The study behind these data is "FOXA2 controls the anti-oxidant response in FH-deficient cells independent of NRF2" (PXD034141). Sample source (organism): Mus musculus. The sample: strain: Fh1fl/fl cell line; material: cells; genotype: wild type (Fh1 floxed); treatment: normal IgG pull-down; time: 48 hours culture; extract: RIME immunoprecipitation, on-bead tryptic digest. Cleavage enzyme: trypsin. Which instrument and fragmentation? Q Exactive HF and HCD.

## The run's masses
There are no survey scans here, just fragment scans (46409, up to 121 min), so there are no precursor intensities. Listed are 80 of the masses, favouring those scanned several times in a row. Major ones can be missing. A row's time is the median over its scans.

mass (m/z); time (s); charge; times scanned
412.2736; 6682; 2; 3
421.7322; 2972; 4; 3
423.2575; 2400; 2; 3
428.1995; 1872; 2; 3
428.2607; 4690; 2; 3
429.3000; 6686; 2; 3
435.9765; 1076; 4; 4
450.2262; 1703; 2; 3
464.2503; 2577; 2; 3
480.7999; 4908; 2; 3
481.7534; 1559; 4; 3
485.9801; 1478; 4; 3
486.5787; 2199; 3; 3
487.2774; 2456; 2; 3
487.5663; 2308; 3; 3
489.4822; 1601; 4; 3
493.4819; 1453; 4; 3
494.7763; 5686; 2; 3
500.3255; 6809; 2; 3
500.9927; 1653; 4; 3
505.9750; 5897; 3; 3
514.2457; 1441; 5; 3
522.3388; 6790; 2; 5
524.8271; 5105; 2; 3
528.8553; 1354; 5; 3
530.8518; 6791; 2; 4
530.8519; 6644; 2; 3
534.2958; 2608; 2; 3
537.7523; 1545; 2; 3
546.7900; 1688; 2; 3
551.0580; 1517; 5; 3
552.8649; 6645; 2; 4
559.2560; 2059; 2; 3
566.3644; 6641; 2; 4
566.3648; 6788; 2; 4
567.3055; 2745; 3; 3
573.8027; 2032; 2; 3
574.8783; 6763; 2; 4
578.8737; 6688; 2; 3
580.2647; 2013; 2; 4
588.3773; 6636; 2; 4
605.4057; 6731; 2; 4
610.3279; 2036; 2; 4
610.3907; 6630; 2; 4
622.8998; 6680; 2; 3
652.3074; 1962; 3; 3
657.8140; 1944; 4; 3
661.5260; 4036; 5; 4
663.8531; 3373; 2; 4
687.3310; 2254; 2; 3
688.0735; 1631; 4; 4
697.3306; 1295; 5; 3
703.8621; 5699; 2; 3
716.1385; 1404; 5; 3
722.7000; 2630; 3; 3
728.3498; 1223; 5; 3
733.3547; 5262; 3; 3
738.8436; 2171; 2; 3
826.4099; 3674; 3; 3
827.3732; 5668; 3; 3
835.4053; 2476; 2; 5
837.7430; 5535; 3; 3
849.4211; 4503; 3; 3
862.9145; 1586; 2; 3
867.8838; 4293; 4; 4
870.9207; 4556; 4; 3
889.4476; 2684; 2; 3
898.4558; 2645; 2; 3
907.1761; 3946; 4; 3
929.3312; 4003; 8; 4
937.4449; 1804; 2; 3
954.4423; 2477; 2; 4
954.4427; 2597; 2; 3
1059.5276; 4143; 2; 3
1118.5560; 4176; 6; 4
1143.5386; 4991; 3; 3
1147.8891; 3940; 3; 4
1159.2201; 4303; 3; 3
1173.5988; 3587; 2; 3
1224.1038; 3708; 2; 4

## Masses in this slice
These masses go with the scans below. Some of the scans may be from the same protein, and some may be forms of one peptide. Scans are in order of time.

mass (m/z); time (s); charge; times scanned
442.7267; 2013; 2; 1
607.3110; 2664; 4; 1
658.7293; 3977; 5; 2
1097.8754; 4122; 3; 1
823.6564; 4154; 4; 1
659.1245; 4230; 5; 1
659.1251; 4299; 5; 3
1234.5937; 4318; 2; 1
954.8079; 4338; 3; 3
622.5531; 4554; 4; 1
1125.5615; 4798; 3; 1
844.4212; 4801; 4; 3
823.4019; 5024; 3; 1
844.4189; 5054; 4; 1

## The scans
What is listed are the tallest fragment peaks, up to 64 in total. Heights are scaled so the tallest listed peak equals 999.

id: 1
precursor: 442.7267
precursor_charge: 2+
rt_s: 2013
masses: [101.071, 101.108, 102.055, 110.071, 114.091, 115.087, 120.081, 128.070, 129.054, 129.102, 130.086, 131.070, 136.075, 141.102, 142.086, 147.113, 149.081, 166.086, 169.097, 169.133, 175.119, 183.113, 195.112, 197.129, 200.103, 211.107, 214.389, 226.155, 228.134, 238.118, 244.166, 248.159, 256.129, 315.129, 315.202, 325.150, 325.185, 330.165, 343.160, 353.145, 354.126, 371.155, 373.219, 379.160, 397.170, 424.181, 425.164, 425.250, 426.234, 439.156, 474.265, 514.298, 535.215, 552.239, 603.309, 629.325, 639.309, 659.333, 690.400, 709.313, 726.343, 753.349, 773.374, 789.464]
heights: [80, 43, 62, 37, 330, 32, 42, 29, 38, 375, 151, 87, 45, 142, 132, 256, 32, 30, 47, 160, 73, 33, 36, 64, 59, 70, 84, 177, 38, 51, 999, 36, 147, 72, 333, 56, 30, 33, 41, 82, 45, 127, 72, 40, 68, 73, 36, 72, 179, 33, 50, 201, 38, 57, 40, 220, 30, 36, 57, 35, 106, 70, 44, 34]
Fragment ions: 147.113 is y1 +K, 244.166 is y2 +P, 315.202 is y3 +A, 514.298 is y5 +AQ, 629.325 is y6 +D, 142.086 is b1 +[Formyl]-L, 256.129 is b2 +N, 371.155 is b3 +D, 129.102 is y1-H2O, 130.086 is y1-NH3, 226.155 is y2-H2O, 425.250 is y4-H2O, 426.234 is y4-NH3, 726.343 is y7-NH3, 238.118 is b2-H2O, 353.145 is b3-H2O, 354.126 is b3-NH3, 424.181 is b4-H2O, 425.164 is b4-NH3, 552.239 is b5-H2O, 114.091 is a1, 228.134 is a2, 343.160 is a3, 141.102 is int(AP-CO), 169.097 is int(AP), 200.103 is int(AQ), 315.129 is int(DAQ), 101.071 is imm(Q), 101.108 is imm(K)
Assignment: [Formyl]-LNDAQAPK - probable

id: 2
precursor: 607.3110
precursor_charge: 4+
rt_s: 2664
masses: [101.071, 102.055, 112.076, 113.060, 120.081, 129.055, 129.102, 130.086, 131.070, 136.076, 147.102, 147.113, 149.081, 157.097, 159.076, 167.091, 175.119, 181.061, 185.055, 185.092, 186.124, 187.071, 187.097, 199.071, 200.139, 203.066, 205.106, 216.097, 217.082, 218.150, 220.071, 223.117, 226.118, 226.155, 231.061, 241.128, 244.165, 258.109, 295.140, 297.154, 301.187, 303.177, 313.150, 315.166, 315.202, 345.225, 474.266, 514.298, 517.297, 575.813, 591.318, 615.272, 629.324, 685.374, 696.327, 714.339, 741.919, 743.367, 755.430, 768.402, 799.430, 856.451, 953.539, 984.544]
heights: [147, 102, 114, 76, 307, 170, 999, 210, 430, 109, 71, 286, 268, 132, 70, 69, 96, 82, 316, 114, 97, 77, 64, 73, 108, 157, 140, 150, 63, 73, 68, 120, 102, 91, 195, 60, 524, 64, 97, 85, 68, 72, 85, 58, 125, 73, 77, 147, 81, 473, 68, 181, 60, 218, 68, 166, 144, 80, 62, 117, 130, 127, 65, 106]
Fragment ions: 147.113 is y1 +K, 244.165 is y2 +P, 315.202 is y3 +A, 514.298 is y5 +AQ, 629.324 is y6 +D, 315.166 is y6++, 743.367 is y7 +N, 856.451 is y8 +L, 984.544 is y9 +K, 231.061 is b2 +DD, 129.102 is y1-H2O, 130.086 is y1-NH3, 226.155 is y2-H2O, 203.066 is a2, 295.140 is int(PSQ-H2O), 297.154 is int(QAP), 313.150 is int(PSQ), 101.071 is imm(Q), 102.055 is imm(E)
Assignment: DDPSQSAN[Deamidated]LLAEAKKLNDAQAPK selected as M+1 - likely; alternatively DDPSQ[Deamidated]SANLLAEAKKLNDAQAPK selected as M+1 - unlikely

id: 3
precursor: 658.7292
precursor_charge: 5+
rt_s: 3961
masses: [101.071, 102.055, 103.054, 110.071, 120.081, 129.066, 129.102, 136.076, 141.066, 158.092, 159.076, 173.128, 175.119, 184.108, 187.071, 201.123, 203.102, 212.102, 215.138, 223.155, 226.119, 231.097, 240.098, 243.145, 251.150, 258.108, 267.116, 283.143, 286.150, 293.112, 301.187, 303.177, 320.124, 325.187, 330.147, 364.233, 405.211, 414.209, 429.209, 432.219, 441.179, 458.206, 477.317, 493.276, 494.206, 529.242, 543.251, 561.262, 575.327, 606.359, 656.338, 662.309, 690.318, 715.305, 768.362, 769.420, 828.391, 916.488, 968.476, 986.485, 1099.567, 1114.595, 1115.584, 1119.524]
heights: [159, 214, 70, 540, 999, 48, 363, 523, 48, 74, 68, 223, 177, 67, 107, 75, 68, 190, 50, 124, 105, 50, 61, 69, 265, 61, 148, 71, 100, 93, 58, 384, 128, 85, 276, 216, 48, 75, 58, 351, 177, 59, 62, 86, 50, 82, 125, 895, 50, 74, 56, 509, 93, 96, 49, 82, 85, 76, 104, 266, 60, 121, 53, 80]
Fragment ions: 175.119 is y1 +R, 303.177 is y2 +Q, 432.219 is y3 +E, 561.262 is y4 +E, 662.309 is y5 +T, 986.485 is y8 +PNL, 1099.567 is y9 +L, 187.071 is b2 +AD, 429.209 is b4 +NK, 690.318 is b6 +FN, 768.362 is b13++, 158.092 is y1-NH3, 286.150 is y2-NH3, 414.209 is y3-H2O, 543.251 is y4-H2O, 968.476 is y8-H2O, 159.076 is a2, 184.108 is int(PN-CO), 203.102 is int(TE-CO), 212.102 is int(PN), 215.138 is int(LT), 223.155 is int(LH-CO), 231.097 is int(TE), 240.098 is int(EQ-H2O), 243.145 is int(NK), 251.150 is int(LH), 258.108 is int(EQ), 293.112 is int(YE), 325.187 is int(LPN), 364.233 is int(ILH), 477.317 is int(ILHL), 493.276 is int(EILH), 101.071 is imm(Q), 102.055 is imm(E), 110.071 is imm(H), 120.081 is imm(F), 136.076 is imm(Y)
Assignment: ADNKFNKEQQNAFYEILHLPNLTEEQR - probable

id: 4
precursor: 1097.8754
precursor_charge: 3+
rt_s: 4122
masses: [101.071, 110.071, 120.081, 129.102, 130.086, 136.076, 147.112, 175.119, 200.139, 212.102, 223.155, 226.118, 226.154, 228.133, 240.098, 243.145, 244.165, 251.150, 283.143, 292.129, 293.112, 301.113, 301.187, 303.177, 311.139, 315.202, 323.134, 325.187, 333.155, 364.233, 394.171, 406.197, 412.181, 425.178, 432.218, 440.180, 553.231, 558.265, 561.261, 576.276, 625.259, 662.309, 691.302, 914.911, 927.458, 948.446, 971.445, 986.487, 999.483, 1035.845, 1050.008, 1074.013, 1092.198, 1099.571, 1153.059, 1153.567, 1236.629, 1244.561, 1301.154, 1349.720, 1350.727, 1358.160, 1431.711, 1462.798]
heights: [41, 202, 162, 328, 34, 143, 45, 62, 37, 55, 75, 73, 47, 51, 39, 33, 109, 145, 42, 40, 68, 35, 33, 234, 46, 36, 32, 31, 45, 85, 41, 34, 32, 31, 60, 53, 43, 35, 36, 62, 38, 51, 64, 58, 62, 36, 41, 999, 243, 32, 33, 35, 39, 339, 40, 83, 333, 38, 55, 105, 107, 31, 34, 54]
Fragment ions: 175.119 is y1 +R, 303.177 is y2 +Q, 432.218 is y3 +E, 561.261 is y4 +E, 662.309 is y5 +T, 986.487 is y8 +PNL, 1099.571 is y9 +L, 1236.629 is y10 +H, 1349.720 is y11 +L, 1462.798 is y12 +I, 1358.160 is y22++, 1431.711 is y23++ +F, 301.113 is b3 +ADN, 576.276 is b5 +KF, 691.302 is b6 +N[Deamidated], 948.446 is b8 +KE, 914.911 is b15++, 971.445 is b16++ +I, 1153.059 is b19++ +LHL, 412.181 is b4-NH3, 558.265 is b5-H2O, 200.139 is int(NL-CO), 212.102 is int(PN), 223.155 is int(LH-CO), 228.133 is int(NL), 243.145 is int(NK), 251.150 is int(LH), 283.143 is int(FY-CO), 293.112 is int(YE), 311.139 is int(FY), 325.187 is int(LPN), 333.155 is int(NAF), 364.233 is int(ILH), 406.197 is int(YEI), 440.180 is int(FYE), 101.071 is imm(Q), 110.071 is imm(H), 120.081 is imm(F), 136.076 is imm(Y), 1153.567 is b19++ isotope, 1350.727 is y11 isotope
Assignment: ADNKFN[Deamidated]KEQQNAFYEILHLPNLTEEQR selected as M+1 - likely; alternatively ADNKFNKEQQN[Deamidated]AFYEILHLPNLTEEQR selected as M+1 - unlikely

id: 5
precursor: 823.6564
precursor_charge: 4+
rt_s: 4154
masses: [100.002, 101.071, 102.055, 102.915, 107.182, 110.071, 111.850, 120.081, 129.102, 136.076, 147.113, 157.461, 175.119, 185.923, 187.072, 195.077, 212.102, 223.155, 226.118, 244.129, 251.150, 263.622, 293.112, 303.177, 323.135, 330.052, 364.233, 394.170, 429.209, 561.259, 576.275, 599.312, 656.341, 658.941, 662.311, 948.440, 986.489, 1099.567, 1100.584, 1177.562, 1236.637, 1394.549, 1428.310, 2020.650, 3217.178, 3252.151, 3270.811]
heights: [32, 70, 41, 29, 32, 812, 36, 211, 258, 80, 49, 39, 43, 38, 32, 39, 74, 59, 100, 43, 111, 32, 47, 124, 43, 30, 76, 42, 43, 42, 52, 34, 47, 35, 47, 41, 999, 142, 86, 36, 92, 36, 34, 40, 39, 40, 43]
Fragment ions: 175.119 is y1 +R, 303.177 is y2 +Q, 561.259 is y4 +EE, 662.311 is y5 +T, 986.489 is y8 +PNL, 1099.567 is y9 +L, 1236.637 is y10 +H, 187.072 is b2 +AD, 429.209 is b4 +NK, 576.275 is b5 +F, 948.440 is b8 +N[Deamidated]KE, 212.102 is int(PN), 223.155 is int(LH-CO), 244.129 is int(N[Deamidated]K), 251.150 is int(LH), 293.112 is int(YE), 364.233 is int(ILH), 101.071 is imm(Q), 102.055 is imm(E), 110.071 is imm(H), 120.081 is imm(F), 136.076 is imm(Y)
Assignment: ADNKFN[Deamidated]KEQQNAFYEILHLPNLTEEQR selected as M+1 - likely; alternatively ADNKFN[Deamidated]KEQQN[Deamidated]AFYEILHLPNLTEEQR - unlikely

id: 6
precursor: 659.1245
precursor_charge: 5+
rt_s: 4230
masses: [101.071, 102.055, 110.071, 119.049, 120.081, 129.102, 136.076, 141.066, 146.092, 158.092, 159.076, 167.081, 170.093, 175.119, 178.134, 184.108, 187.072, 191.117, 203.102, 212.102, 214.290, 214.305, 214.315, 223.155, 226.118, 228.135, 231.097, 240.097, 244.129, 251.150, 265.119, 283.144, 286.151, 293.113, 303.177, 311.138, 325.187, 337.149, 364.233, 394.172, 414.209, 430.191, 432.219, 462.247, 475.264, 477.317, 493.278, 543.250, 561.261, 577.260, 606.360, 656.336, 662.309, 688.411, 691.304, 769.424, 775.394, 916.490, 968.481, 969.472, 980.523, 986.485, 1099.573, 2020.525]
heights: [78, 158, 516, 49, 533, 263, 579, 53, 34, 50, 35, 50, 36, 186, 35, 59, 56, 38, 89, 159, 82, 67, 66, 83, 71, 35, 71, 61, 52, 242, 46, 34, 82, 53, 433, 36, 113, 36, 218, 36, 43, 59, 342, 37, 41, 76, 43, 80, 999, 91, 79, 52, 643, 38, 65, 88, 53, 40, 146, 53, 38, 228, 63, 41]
Fragment ions: 175.119 is y1 +R, 303.177 is y2 +Q, 432.219 is y3 +E, 561.261 is y4 +E, 662.309 is y5 +T, 775.394 is y6 +L, 986.485 is y8 +PN, 1099.573 is y9 +L, 187.072 is b2 +AD, 430.191 is b4 +N[Deamidated]K, 577.260 is b5 +F, 691.304 is b6 +N, 158.092 is y1-NH3, 286.151 is y2-NH3, 414.209 is y3-H2O, 543.250 is y4-H2O, 968.481 is y8-H2O, 337.149 is b6-H2O++, 159.076 is a2, 184.108 is int(PN-CO), 203.102 is int(TE-CO), 212.102 is int(PN), 223.155 is int(LH-CO), 228.135 is int(NL), 231.097 is int(TE), 244.129 is int(N[Deamidated]K), 251.150 is int(LH), 265.119 is int(YE-CO), 283.144 is int(FY-CO), 293.113 is int(YE), 311.138 is int(FY), 325.187 is int(LPN), 364.233 is int(ILH), 462.247 is int(HLPN), 477.317 is int(ILHL), 493.278 is int(EILH), 101.071 is imm(Q), 102.055 is imm(E), 110.071 is imm(H), 120.081 is imm(F), 136.076 is imm(Y)
Assignment: ADN[Deamidated]KFNKEQQN[Deamidated]AFYEILHLPNLTEEQR - unlikely; alternatively ADN[Deamidated]KFNKEQQNAFYEILHLPNLTEEQR selected as M+1 - unlikely; alternatively ADN[Deamidated]KFNKEQQ[Deamidated]NAFYEILHLPNLTEEQR - unlikely; alternatively ADN[Deamidated]KFNKEQ[Deamidated]QNAFYEILHLPNLTEEQR - unlikely

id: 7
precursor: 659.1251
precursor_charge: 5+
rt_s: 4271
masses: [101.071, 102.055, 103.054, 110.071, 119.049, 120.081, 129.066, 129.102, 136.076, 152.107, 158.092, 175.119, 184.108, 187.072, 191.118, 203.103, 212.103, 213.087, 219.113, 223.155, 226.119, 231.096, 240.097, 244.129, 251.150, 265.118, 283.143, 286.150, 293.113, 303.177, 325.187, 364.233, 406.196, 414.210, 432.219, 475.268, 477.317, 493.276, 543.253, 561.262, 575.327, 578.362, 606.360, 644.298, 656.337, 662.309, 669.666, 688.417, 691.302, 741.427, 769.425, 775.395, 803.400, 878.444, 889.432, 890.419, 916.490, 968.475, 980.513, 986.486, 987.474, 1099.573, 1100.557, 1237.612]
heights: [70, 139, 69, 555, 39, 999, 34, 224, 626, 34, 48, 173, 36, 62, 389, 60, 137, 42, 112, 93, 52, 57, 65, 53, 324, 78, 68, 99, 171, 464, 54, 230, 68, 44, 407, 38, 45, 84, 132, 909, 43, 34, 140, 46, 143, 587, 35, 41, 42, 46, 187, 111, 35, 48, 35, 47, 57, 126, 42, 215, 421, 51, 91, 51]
Fragment ions: 175.119 is y1 +R, 303.177 is y2 +Q, 432.219 is y3 +E, 561.262 is y4 +E, 662.309 is y5 +T, 775.395 is y6 +L, 890.419 is y7 +N[Deamidated], 987.474 is y8 +P, 1100.557 is y9 +L, 1237.612 is y10 +H, 878.444 is y14++, 187.072 is b2 +AD, 691.302 is b6, 158.092 is y1-NH3, 286.150 is y2-NH3, 414.210 is y3-H2O, 543.253 is y4-H2O, 644.298 is y5-H2O, 191.118 is int(AF-CO), 203.103 is int(TE-CO), 213.087 is int(PN[Deamidated]), 219.113 is int(AF), 223.155 is int(LH-CO), 231.096 is int(TE), 244.129 is int(N[Deamidated]K), 251.150 is int(LH), 265.118 is int(YE-CO), 293.113 is int(YE), 364.233 is int(ILH), 406.196 is int(YEI), 477.317 is int(ILHL), 493.276 is int(EILH), 101.071 is imm(Q), 102.055 is imm(E), 110.071 is imm(H), 120.081 is imm(F), 136.076 is imm(Y)
Assignment: ADNKFN[Deamidated]KEQQNAFYEILHLPN[Deamidated]LTEEQR - possible; alternatively ADN[Deamidated]KFNKEQQNAFYEILHLPN[Deamidated]LTEEQR - possible; alternatively ADNKFNKEQQN[Deamidated]AFYEILHLPN[Deamidated]LTEEQR - unlikely
The doubt is over which residue is modified.

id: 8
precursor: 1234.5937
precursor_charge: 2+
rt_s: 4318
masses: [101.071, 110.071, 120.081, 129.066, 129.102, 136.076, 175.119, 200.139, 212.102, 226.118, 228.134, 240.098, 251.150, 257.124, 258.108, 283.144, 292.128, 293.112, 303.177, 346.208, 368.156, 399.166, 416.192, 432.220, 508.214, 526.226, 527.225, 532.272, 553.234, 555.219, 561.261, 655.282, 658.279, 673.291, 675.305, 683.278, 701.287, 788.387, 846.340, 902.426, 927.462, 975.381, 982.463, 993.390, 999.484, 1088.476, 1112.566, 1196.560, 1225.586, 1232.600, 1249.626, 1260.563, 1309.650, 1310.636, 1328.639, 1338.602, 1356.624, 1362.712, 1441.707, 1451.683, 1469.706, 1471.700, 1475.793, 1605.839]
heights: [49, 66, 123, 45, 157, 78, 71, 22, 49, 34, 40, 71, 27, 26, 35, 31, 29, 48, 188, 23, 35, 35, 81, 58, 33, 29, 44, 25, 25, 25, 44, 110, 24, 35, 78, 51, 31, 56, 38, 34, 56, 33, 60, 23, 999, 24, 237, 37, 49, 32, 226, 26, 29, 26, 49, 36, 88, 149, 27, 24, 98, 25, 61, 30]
Fragment ions: 175.119 is y1 +R, 303.177 is y2 +Q, 432.220 is y3 +E, 561.261 is y4 +E, 675.305 is y5 +N, 788.387 is y6 +L, 902.426 is y7 +N, 999.484 is y8 +P, 1112.566 is y9 +L, 1249.626 is y10 +H, 1362.712 is y11 +L, 1475.793 is y12 +I, 258.108 is b2 +EQ, 701.287 is b6, 993.390 is b8 +YE, 1356.624 is b11 +ILH, 1469.706 is b12 +L, 658.279 is y5-NH3, 982.463 is y8-NH3, 1232.600 is y10-NH3, 240.098 is b2-H2O, 368.156 is b3-H2O, 683.278 is b6-H2O, 846.340 is b7-H2O, 975.381 is b8-H2O, 1088.476 is b9-H2O, 1338.602 is b11-H2O, 1451.683 is b12-H2O, 673.291 is a6, 1441.707 is a12, 1225.586 is precursor-H2O++, 200.139 is int(NL-CO), 212.102 is int(PN), 228.134 is int(NL), 251.150 is int(LH), 257.124 is int(QQ), 293.112 is int(YE), 101.071 is imm(Q), 110.071 is imm(H), 120.081 is imm(F), 136.076 is imm(Y)
Assignment: EQQN[Ammonia-loss]AFYEILHLPNLNEEQR - possible

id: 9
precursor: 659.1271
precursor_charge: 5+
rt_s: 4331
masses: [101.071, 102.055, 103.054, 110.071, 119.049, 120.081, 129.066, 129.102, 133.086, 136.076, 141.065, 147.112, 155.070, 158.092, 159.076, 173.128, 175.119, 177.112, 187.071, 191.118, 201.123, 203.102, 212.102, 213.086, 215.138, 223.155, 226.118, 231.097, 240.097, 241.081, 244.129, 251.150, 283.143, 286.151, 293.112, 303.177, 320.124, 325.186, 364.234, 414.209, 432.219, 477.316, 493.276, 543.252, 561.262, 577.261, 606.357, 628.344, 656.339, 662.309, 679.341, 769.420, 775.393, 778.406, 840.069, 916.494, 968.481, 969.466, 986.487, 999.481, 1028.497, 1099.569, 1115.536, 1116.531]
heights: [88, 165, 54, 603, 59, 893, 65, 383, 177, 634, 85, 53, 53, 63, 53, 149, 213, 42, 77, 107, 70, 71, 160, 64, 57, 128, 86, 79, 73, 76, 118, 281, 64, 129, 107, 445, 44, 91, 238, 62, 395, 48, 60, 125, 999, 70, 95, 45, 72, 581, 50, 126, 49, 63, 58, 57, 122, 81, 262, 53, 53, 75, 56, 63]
Fragment ions: 175.119 is y1 +R, 303.177 is y2 +Q, 432.219 is y3 +E, 561.262 is y4 +E, 662.309 is y5 +T, 775.393 is y6 +L, 986.487 is y8 +PN, 1099.569 is y9 +L, 187.071 is b2 +AD, 577.261 is b5 +N[Deamidated]KF, 158.092 is y1-NH3, 286.151 is y2-NH3, 414.209 is y3-H2O, 543.252 is y4-H2O, 968.481 is y8-H2O, 969.466 is y8-NH3, 159.076 is a2, 203.102 is int(TE-CO), 212.102 is int(PN), 213.086 is int(TE-H2O), 215.138 is int(LT), 223.155 is int(LH-CO), 231.097 is int(TE), 244.129 is int(N[Deamidated]K), 251.150 is int(LH), 293.112 is int(YE), 325.186 is int(LPN), 364.234 is int(ILH), 477.316 is int(ILHL), 493.276 is int(EILH), 101.071 is imm(Q), 102.055 is imm(E), 110.071 is imm(H), 120.081 is imm(F), 136.076 is imm(Y)
Assignment: ADN[Deamidated]KFNKEQQNAFYEILHLPNLTEEQR selected as M+1 - possible; alternatively ADN[Deamidated]KFNKEQQN[Deamidated]AFYEILHLPNLTEEQR - unlikely; alternatively ADN[Deamidated]KFN[Deamidated]KEQQNAFYEILHLPNLTEEQR - unlikely

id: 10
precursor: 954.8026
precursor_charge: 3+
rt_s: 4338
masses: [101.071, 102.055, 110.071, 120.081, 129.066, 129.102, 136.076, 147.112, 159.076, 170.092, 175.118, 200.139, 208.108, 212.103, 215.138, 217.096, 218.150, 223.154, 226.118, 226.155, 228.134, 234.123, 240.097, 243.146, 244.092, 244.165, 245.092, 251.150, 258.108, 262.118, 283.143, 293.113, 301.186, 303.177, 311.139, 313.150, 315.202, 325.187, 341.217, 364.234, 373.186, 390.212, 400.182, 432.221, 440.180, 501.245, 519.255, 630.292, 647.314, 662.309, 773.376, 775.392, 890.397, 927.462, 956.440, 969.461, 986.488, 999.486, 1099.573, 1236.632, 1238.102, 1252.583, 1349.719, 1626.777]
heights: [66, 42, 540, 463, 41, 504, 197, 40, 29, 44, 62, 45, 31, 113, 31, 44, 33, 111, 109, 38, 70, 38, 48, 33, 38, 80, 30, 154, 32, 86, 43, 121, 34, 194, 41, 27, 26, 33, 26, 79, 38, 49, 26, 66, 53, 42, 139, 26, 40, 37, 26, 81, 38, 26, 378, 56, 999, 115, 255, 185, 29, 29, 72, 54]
Relative to scan 3, the neutral mass is about 427.22 Da lighter. Recurring here: that scan's y1, y2, y3, y5, y8 and y9.
Fragment ions: 175.118 is y1 +R, 303.177 is y2 +Q, 432.221 is y3 +E, 662.309 is y5 +TE, 775.392 is y6 +L, 986.488 is y8 +PN, 1099.573 is y9 +L, 1236.632 is y10 +H, 1349.719 is y11 +L, 262.118 is b2 +FN, 390.212 is b3 +K, 519.255 is b4 +E, 647.314 is b5 +Q, 890.397 is b7 +QN[Deamidated], 1626.777 is b13, 969.461 is y8-NH3, 245.092 is b2-NH3, 373.186 is b3-NH3, 501.245 is b4-H2O, 630.292 is b5-NH3, 234.123 is a2, 200.139 is int(NL-CO), 212.103 is int(PN), 215.138 is int(LT), 223.154 is int(LH-CO), 228.134 is int(NL), 240.097 is int(EQ-H2O), 243.146 is int(NK), 244.092 is int(QN[Deamidated]), 251.150 is int(LH), 258.108 is int(EQ), 283.143 is int(FY-CO), 293.113 is int(YE), 311.139 is int(FY), 325.187 is int(LPN), 364.234 is int(ILH), 440.180 is int(FYE), 101.071 is imm(Q), 102.055 is imm(E), 110.071 is imm(H), 120.081 is imm(F), 136.076 is imm(Y)
Assignment: FNKEQQN[Deamidated]AFYEILHLPNLTEEQR - likely; alternatively FNKEQQ[Deamidated]NAFYEILHLPNLTEEQR - unlikely
The doubt is over which residue is modified.

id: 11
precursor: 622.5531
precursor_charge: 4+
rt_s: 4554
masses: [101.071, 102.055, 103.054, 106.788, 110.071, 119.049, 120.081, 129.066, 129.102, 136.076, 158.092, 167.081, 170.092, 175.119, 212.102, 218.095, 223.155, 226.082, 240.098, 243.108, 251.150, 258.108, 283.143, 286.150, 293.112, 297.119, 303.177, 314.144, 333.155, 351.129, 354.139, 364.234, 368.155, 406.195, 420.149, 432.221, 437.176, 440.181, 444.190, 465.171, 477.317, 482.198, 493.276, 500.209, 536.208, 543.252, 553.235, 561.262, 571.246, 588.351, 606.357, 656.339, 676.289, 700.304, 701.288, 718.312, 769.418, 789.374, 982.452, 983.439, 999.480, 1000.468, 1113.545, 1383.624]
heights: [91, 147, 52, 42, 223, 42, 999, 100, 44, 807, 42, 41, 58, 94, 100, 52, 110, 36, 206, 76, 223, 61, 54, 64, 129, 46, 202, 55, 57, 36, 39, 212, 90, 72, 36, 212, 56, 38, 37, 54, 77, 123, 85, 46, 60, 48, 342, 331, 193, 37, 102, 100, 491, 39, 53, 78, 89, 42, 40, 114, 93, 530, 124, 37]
Fragment ions: 175.119 is y1 +R, 303.177 is y2 +Q, 432.221 is y3 +E, 561.262 is y4 +E, 676.289 is y5 +N[Deamidated], 789.374 is y6 +L, 1000.468 is y8 +PN, 1113.545 is y9 +L, 258.108 is b2 +EQ, 500.209 is b4 +QN, 571.246 is b5 +A, 718.312 is b6 +F, 158.092 is y1-NH3, 286.150 is y2-NH3, 543.252 is y4-H2O, 982.452 is y8-H2O, 983.439 is y8-NH3, 240.098 is b2-H2O, 368.155 is b3-H2O, 482.198 is b4-H2O, 553.235 is b5-H2O, 700.304 is b6-H2O, 701.288 is b6-NH3, 102.055 is a1, 212.102 is int(PN), 223.155 is int(LH-CO), 243.108 is int(QN), 251.150 is int(LH), 293.112 is int(YE), 314.144 is int(QNA), 333.155 is int(NAF), 364.234 is int(ILH), 406.195 is int(YEI), 440.181 is int(FYE), 477.317 is int(ILHL), 493.276 is int(EILH), 101.071 is imm(Q), 110.071 is imm(H), 120.081 is imm(F), 136.076 is imm(Y)
Assignment: EQQNAFYEILHLPNLN[Deamidated]EEQR selected as M+1 - probable

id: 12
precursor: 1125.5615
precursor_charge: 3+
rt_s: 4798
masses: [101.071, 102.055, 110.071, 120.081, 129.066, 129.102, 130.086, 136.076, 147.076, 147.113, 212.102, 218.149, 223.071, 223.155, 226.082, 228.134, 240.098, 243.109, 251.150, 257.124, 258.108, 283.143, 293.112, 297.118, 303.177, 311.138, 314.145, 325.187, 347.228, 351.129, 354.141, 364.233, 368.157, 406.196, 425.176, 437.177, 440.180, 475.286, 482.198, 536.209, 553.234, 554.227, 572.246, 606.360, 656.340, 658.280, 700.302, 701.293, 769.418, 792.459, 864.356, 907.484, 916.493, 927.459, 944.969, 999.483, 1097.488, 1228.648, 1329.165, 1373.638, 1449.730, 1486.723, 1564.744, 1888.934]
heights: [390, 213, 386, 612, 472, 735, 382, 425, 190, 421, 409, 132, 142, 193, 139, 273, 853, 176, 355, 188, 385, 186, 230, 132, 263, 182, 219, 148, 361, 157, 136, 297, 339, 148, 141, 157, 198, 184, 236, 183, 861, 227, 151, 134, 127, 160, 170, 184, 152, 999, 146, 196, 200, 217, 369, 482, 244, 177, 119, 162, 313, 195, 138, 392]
Fragment ions: 147.113 is y1 +K, 347.228 is y3 +SL, 475.286 is y4 +Q, 792.459 is y7 +GFI, 907.484 is y8 +N[Deamidated], 1449.730 is y12, 1564.744 is y13 +N[Deamidated], 1888.934 is y16 +PNL, 944.969 is y16++, 1329.165 is y22++, 258.108 is b2 +EQ, 1373.638 is b11, 1486.723 is b12 +L, 129.102 is y1-H2O, 130.086 is y1-NH3, 240.098 is b2-H2O, 368.157 is b3-H2O, 482.198 is b4-H2O, 553.234 is b5-H2O, 554.227 is b5-NH3, 700.302 is b6-H2O, 701.293 is b6-NH3, 864.356 is b7-NH3, 102.055 is a1, 212.102 is int(PN), 223.155 is int(LH-CO), 228.134 is int(NL), 243.109 is int(QN), 251.150 is int(LH), 257.124 is int(QQ), 283.143 is int(FY-CO), 293.112 is int(YE), 311.138 is int(FY), 314.145 is int(QNA), 325.187 is int(LPN), 364.233 is int(ILH), 406.196 is int(YEI), 440.180 is int(FYE), 101.071 is imm(Q), 110.071 is imm(H), 120.081 is imm(F), 136.076 is imm(Y)
Assignment: EQQNAFYEILHLPNLN[Deamidated]EEQRN[Deamidated]GFIQSLK - likely; alternatively EQQNAFYEILHLPN[Deamidated]LNEEQRN[Deamidated]GFIQSLK - unlikely
The doubt is over which residue is modified.

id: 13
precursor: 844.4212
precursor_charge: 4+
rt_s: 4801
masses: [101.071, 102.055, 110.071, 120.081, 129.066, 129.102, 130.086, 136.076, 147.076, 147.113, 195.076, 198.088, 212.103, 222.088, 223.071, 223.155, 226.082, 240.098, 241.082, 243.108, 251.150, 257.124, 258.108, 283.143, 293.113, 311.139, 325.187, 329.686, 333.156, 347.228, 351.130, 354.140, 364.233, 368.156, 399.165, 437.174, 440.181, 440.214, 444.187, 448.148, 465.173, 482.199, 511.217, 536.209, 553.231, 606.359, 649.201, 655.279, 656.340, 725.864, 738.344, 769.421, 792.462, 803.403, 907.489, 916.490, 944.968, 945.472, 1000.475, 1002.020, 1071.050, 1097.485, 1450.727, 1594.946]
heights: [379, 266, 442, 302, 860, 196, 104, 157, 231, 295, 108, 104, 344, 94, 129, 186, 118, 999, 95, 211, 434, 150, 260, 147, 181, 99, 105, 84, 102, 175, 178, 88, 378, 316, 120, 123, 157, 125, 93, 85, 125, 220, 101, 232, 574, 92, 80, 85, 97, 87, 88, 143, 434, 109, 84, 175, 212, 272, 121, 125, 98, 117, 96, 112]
Fragment ions: 147.113 is y1 +K, 347.228 is y3 +SL, 792.462 is y7, 907.489 is y8 +N[Deamidated], 1450.727 is y12, 725.864 is y12++, 944.968 is y16++, 258.108 is b2 +EQ, 129.102 is y1-H2O, 130.086 is y1-NH3, 240.098 is b2-H2O, 241.082 is b2-NH3, 368.156 is b3-H2O, 482.199 is b4-H2O, 553.231 is b5-H2O, 102.055 is a1, 325.187 is int(LPN), 333.156 is int(NAF), 364.233 is int(ILH), 440.181 is int(FYE), 511.217 is int(AFYE), 101.071 is imm(Q), 110.071 is imm(H), 120.081 is imm(F), 136.076 is imm(Y), 945.472 is y16++ isotope
Assignment: EQQNAFYEILHLPNLNEEQ[Deamidated]RN[Deamidated]GFIQSLK - likely; alternatively EQQNAFYEILHLPNLN[Deamidated]EEQRN[Deamidated]GFIQSLK - unlikely; alternatively EQQNAFYEILHLPN[Deamidated]LNEEQRN[Deamidated]GFIQSLK - unlikely
The doubt is over which residue is modified.

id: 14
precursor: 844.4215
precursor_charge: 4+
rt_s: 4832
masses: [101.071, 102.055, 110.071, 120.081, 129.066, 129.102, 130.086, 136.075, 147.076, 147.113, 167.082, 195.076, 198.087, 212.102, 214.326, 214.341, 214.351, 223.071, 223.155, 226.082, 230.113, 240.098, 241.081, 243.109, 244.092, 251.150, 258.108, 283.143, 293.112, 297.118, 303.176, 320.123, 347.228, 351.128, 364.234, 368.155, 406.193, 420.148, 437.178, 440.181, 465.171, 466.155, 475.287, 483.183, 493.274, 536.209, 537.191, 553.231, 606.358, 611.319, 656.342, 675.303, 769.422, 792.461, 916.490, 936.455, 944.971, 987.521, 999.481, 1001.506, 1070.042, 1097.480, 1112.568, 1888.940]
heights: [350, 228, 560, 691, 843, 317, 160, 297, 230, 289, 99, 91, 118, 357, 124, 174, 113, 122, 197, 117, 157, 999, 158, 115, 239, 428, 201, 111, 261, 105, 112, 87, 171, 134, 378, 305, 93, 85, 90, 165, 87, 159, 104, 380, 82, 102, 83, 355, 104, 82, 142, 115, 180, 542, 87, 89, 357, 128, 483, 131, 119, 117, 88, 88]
Fragment ions: 147.113 is y1 +K, 347.228 is y3 +SL, 475.287 is y4 +Q, 792.461 is y7 +GFI, 1888.940 is y16, 944.971 is y16++, 1001.506 is y17++ +L, 1070.042 is y18++ +H, 258.108 is b2 +EQ, 129.102 is y1-H2O, 130.086 is y1-NH3, 936.455 is y16-NH3++, 240.098 is b2-H2O, 241.081 is b2-NH3, 368.155 is b3-H2O, 483.183 is b4-NH3, 553.231 is b5-H2O, 102.055 is a1, 230.113 is a2, 223.155 is int(LH-CO), 226.082 is int(NE-H2O), 243.109 is int(QN), 244.092 is int(NE), 251.150 is int(LH), 293.112 is int(YE), 320.123 is int(N[Deamidated]GF), 364.234 is int(ILH), 406.193 is int(YEI), 440.181 is int(FYE), 493.274 is int(EILH), 101.071 is imm(Q), 110.071 is imm(H), 120.081 is imm(F), 136.075 is imm(Y)
Assignment: EQQNAFYEILHLPN[Deamidated]LNEEQRN[Deamidated]GFIQSLK - unlikely; alternatively EQQNAFYEILHLPNLN[Deamidated]EEQRN[Deamidated]GFIQSLK - unlikely; alternatively EQQNAFYEILHLPNLNEEQ[Deamidated]RN[Deamidated]GFIQSLK - unlikely
The doubt is over which residue is modified.

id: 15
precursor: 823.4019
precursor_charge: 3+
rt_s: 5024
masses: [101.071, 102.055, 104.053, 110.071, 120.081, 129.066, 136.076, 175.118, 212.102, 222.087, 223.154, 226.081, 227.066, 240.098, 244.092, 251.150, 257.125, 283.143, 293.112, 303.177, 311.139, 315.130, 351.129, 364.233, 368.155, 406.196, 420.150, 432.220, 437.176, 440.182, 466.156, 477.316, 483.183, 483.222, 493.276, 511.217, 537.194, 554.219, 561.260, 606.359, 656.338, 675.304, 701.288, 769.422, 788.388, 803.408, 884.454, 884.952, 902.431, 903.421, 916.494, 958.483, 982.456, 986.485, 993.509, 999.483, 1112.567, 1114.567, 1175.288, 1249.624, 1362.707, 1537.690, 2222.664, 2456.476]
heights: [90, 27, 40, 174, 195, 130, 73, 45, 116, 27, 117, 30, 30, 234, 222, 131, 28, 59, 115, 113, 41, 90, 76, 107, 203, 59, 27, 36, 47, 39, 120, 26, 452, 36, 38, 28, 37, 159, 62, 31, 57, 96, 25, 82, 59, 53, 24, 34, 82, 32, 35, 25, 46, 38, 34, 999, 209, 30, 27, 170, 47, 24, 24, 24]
Fragment ions: 175.118 is y1 +R, 303.177 is y2 +Q, 432.220 is y3 +E, 561.260 is y4 +E, 675.304 is y5 +N, 788.388 is y6 +L, 902.431 is y7 +N, 999.483 is y8 +P, 1112.567 is y9 +L, 1249.624 is y10 +H, 1362.707 is y11 +L, 884.454 is y14++ +YEI, 993.509 is y16++ +AF, 483.183 is b4, 554.219 is b5 +A, 701.288 is b6 +F, 982.456 is y8-NH3, 240.098 is b2-H2O, 368.155 is b3-H2O, 466.156 is b4-NH3, 537.194 is b5-NH3, 102.055 is a1, 212.102 is int(PN), 223.154 is int(LH-CO), 226.081 is int(QN[Ammonia-loss]), 244.092 is int(NE), 251.150 is int(LH), 257.125 is int(QQ), 283.143 is int(FY-CO), 293.112 is int(YE), 311.139 is int(FY), 364.233 is int(ILH), 406.196 is int(YEI), 440.182 is int(FYE), 477.316 is int(ILHL), 493.276 is int(EILH), 511.217 is int(AFYE), 101.071 is imm(Q), 110.071 is imm(H), 120.081 is imm(F), 136.076 is imm(Y), 884.952 is y14++ isotope
Assignment: EQQN[Ammonia-loss]AFYEILHLPNLNEEQR - possible; alternatively EQQ[Ammonia-loss]NAFYEILHLPNLNEEQR - unlikely
The doubt is over which residue is modified.

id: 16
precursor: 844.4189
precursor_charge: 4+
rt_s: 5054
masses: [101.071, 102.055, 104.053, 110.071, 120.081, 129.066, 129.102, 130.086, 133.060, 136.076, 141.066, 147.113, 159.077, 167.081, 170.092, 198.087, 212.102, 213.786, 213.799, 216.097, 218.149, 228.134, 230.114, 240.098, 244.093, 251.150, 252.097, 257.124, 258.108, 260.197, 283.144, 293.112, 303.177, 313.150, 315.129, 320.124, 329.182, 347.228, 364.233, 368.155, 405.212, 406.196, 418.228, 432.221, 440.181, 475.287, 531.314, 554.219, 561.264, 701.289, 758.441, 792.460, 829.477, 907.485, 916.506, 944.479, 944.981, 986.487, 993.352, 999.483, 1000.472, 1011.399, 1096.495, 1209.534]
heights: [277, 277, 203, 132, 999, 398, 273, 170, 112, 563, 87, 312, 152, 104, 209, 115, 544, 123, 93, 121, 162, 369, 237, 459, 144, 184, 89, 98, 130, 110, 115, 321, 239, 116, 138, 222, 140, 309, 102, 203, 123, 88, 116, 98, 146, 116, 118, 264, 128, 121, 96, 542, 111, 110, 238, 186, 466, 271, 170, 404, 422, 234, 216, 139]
Fragment ions: 147.113 is y1 +K, 260.197 is y2 +L, 347.228 is y3 +S, 475.287 is y4 +Q, 792.460 is y7 +GFI, 907.485 is y8 +N[Deamidated], 944.479 is y16++, 258.108 is b2 +EQ, 1011.399 is b8, 129.102 is y1-H2O, 130.086 is y1-NH3, 240.098 is b2-H2O, 368.155 is b3-H2O, 554.219 is b5-H2O, 701.289 is b6-H2O, 102.055 is a1, 230.114 is a2, 315.129 is int(QN[Deamidated]A), 320.124 is int(N[Deamidated]GF), 329.182 is int(IQS), 364.233 is int(ILH), 406.196 is int(YEI), 440.181 is int(FYE), 101.071 is imm(Q), 110.071 is imm(H), 120.081 is imm(F), 136.076 is imm(Y)
Assignment: EQQN[Deamidated]AFYEILHLPNLNEEQRN[Deamidated]GFIQSLK - likely

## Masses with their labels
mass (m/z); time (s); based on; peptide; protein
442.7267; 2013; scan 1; [Formyl]-LNDAQAPK; spa of Staphylococcus aureus, a contaminant
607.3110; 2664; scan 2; DDPSQSAN[Deamidated]LLAEAKKLNDAQAPK selected as M+1 (uncertain); spa of Staphylococcus aureus, a contaminant
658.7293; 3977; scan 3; ADNKFNKEQQNAFYEILHLPNLTEEQR; spa of Staphylococcus aureus, a contaminant
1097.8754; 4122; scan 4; ADNKFN[Deamidated]KEQQNAFYEILHLPNLTEEQR selected as M+1 (uncertain); spa of Staphylococcus aureus, a contaminant
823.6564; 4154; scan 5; ADNKFN[Deamidated]KEQQNAFYEILHLPNLTEEQR selected as M+1 (uncertain); spa of Staphylococcus aureus, a contaminant, if the peptide is right
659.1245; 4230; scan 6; ADN[Deamidated]KFNKEQQN[Deamidated]AFYEILHLPNLTEEQR (modification uncertain); spa of Staphylococcus aureus, a contaminant
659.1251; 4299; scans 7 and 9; ADN[Deamidated]KFNKEQQNAFYEILHLPNLTEEQR selected as M+1 (uncertain); spa of Staphylococcus aureus, a contaminant, if the peptide is right
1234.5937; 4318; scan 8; EQQN[Ammonia-loss]AFYEILHLPNLNEEQR (only a guess); spa of Staphylococcus aureus, a contaminant, if the peptide is right
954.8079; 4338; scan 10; FNKEQQN[Deamidated]AFYEILHLPNLTEEQR (site uncertain); spa of Staphylococcus aureus, a contaminant
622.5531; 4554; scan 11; EQQNAFYEILHLPNLN[Deamidated]EEQR selected as M+1; spa of Staphylococcus aureus, a contaminant
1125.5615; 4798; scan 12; EQQNAFYEILHLPNLN[Deamidated]EEQRN[Deamidated]GFIQSLK (site uncertain); spa of Staphylococcus aureus, a contaminant
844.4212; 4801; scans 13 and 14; EQQNAFYEILHLPNLNEEQ[Deamidated]RN[Deamidated]GFIQSLK (uncertain); spa of Staphylococcus aureus, a contaminant, if the peptide is right
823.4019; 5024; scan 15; EQQN[Ammonia-loss]AFYEILHLPNLNEEQR (uncertain); spa of Staphylococcus aureus, a contaminant, if the peptide is right
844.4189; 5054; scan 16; EQQN[Deamidated]AFYEILHLPNLNEEQRN[Deamidated]GFIQSLK (uncertain); spa of Staphylococcus aureus, a contaminant, if the peptide is right

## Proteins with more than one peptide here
- Scans 1, 2, 3, 4, 6, 7, 10, 11, 12 and 14: 6 peptides of Immunoglobulin G-binding protein A (spa, P38507, Staphylococcus aureus), a common contaminant. These scans cover residues 219-296 of its 508 residues. Scans 5, 8, 9, 13, 15 and 16 may belong here too.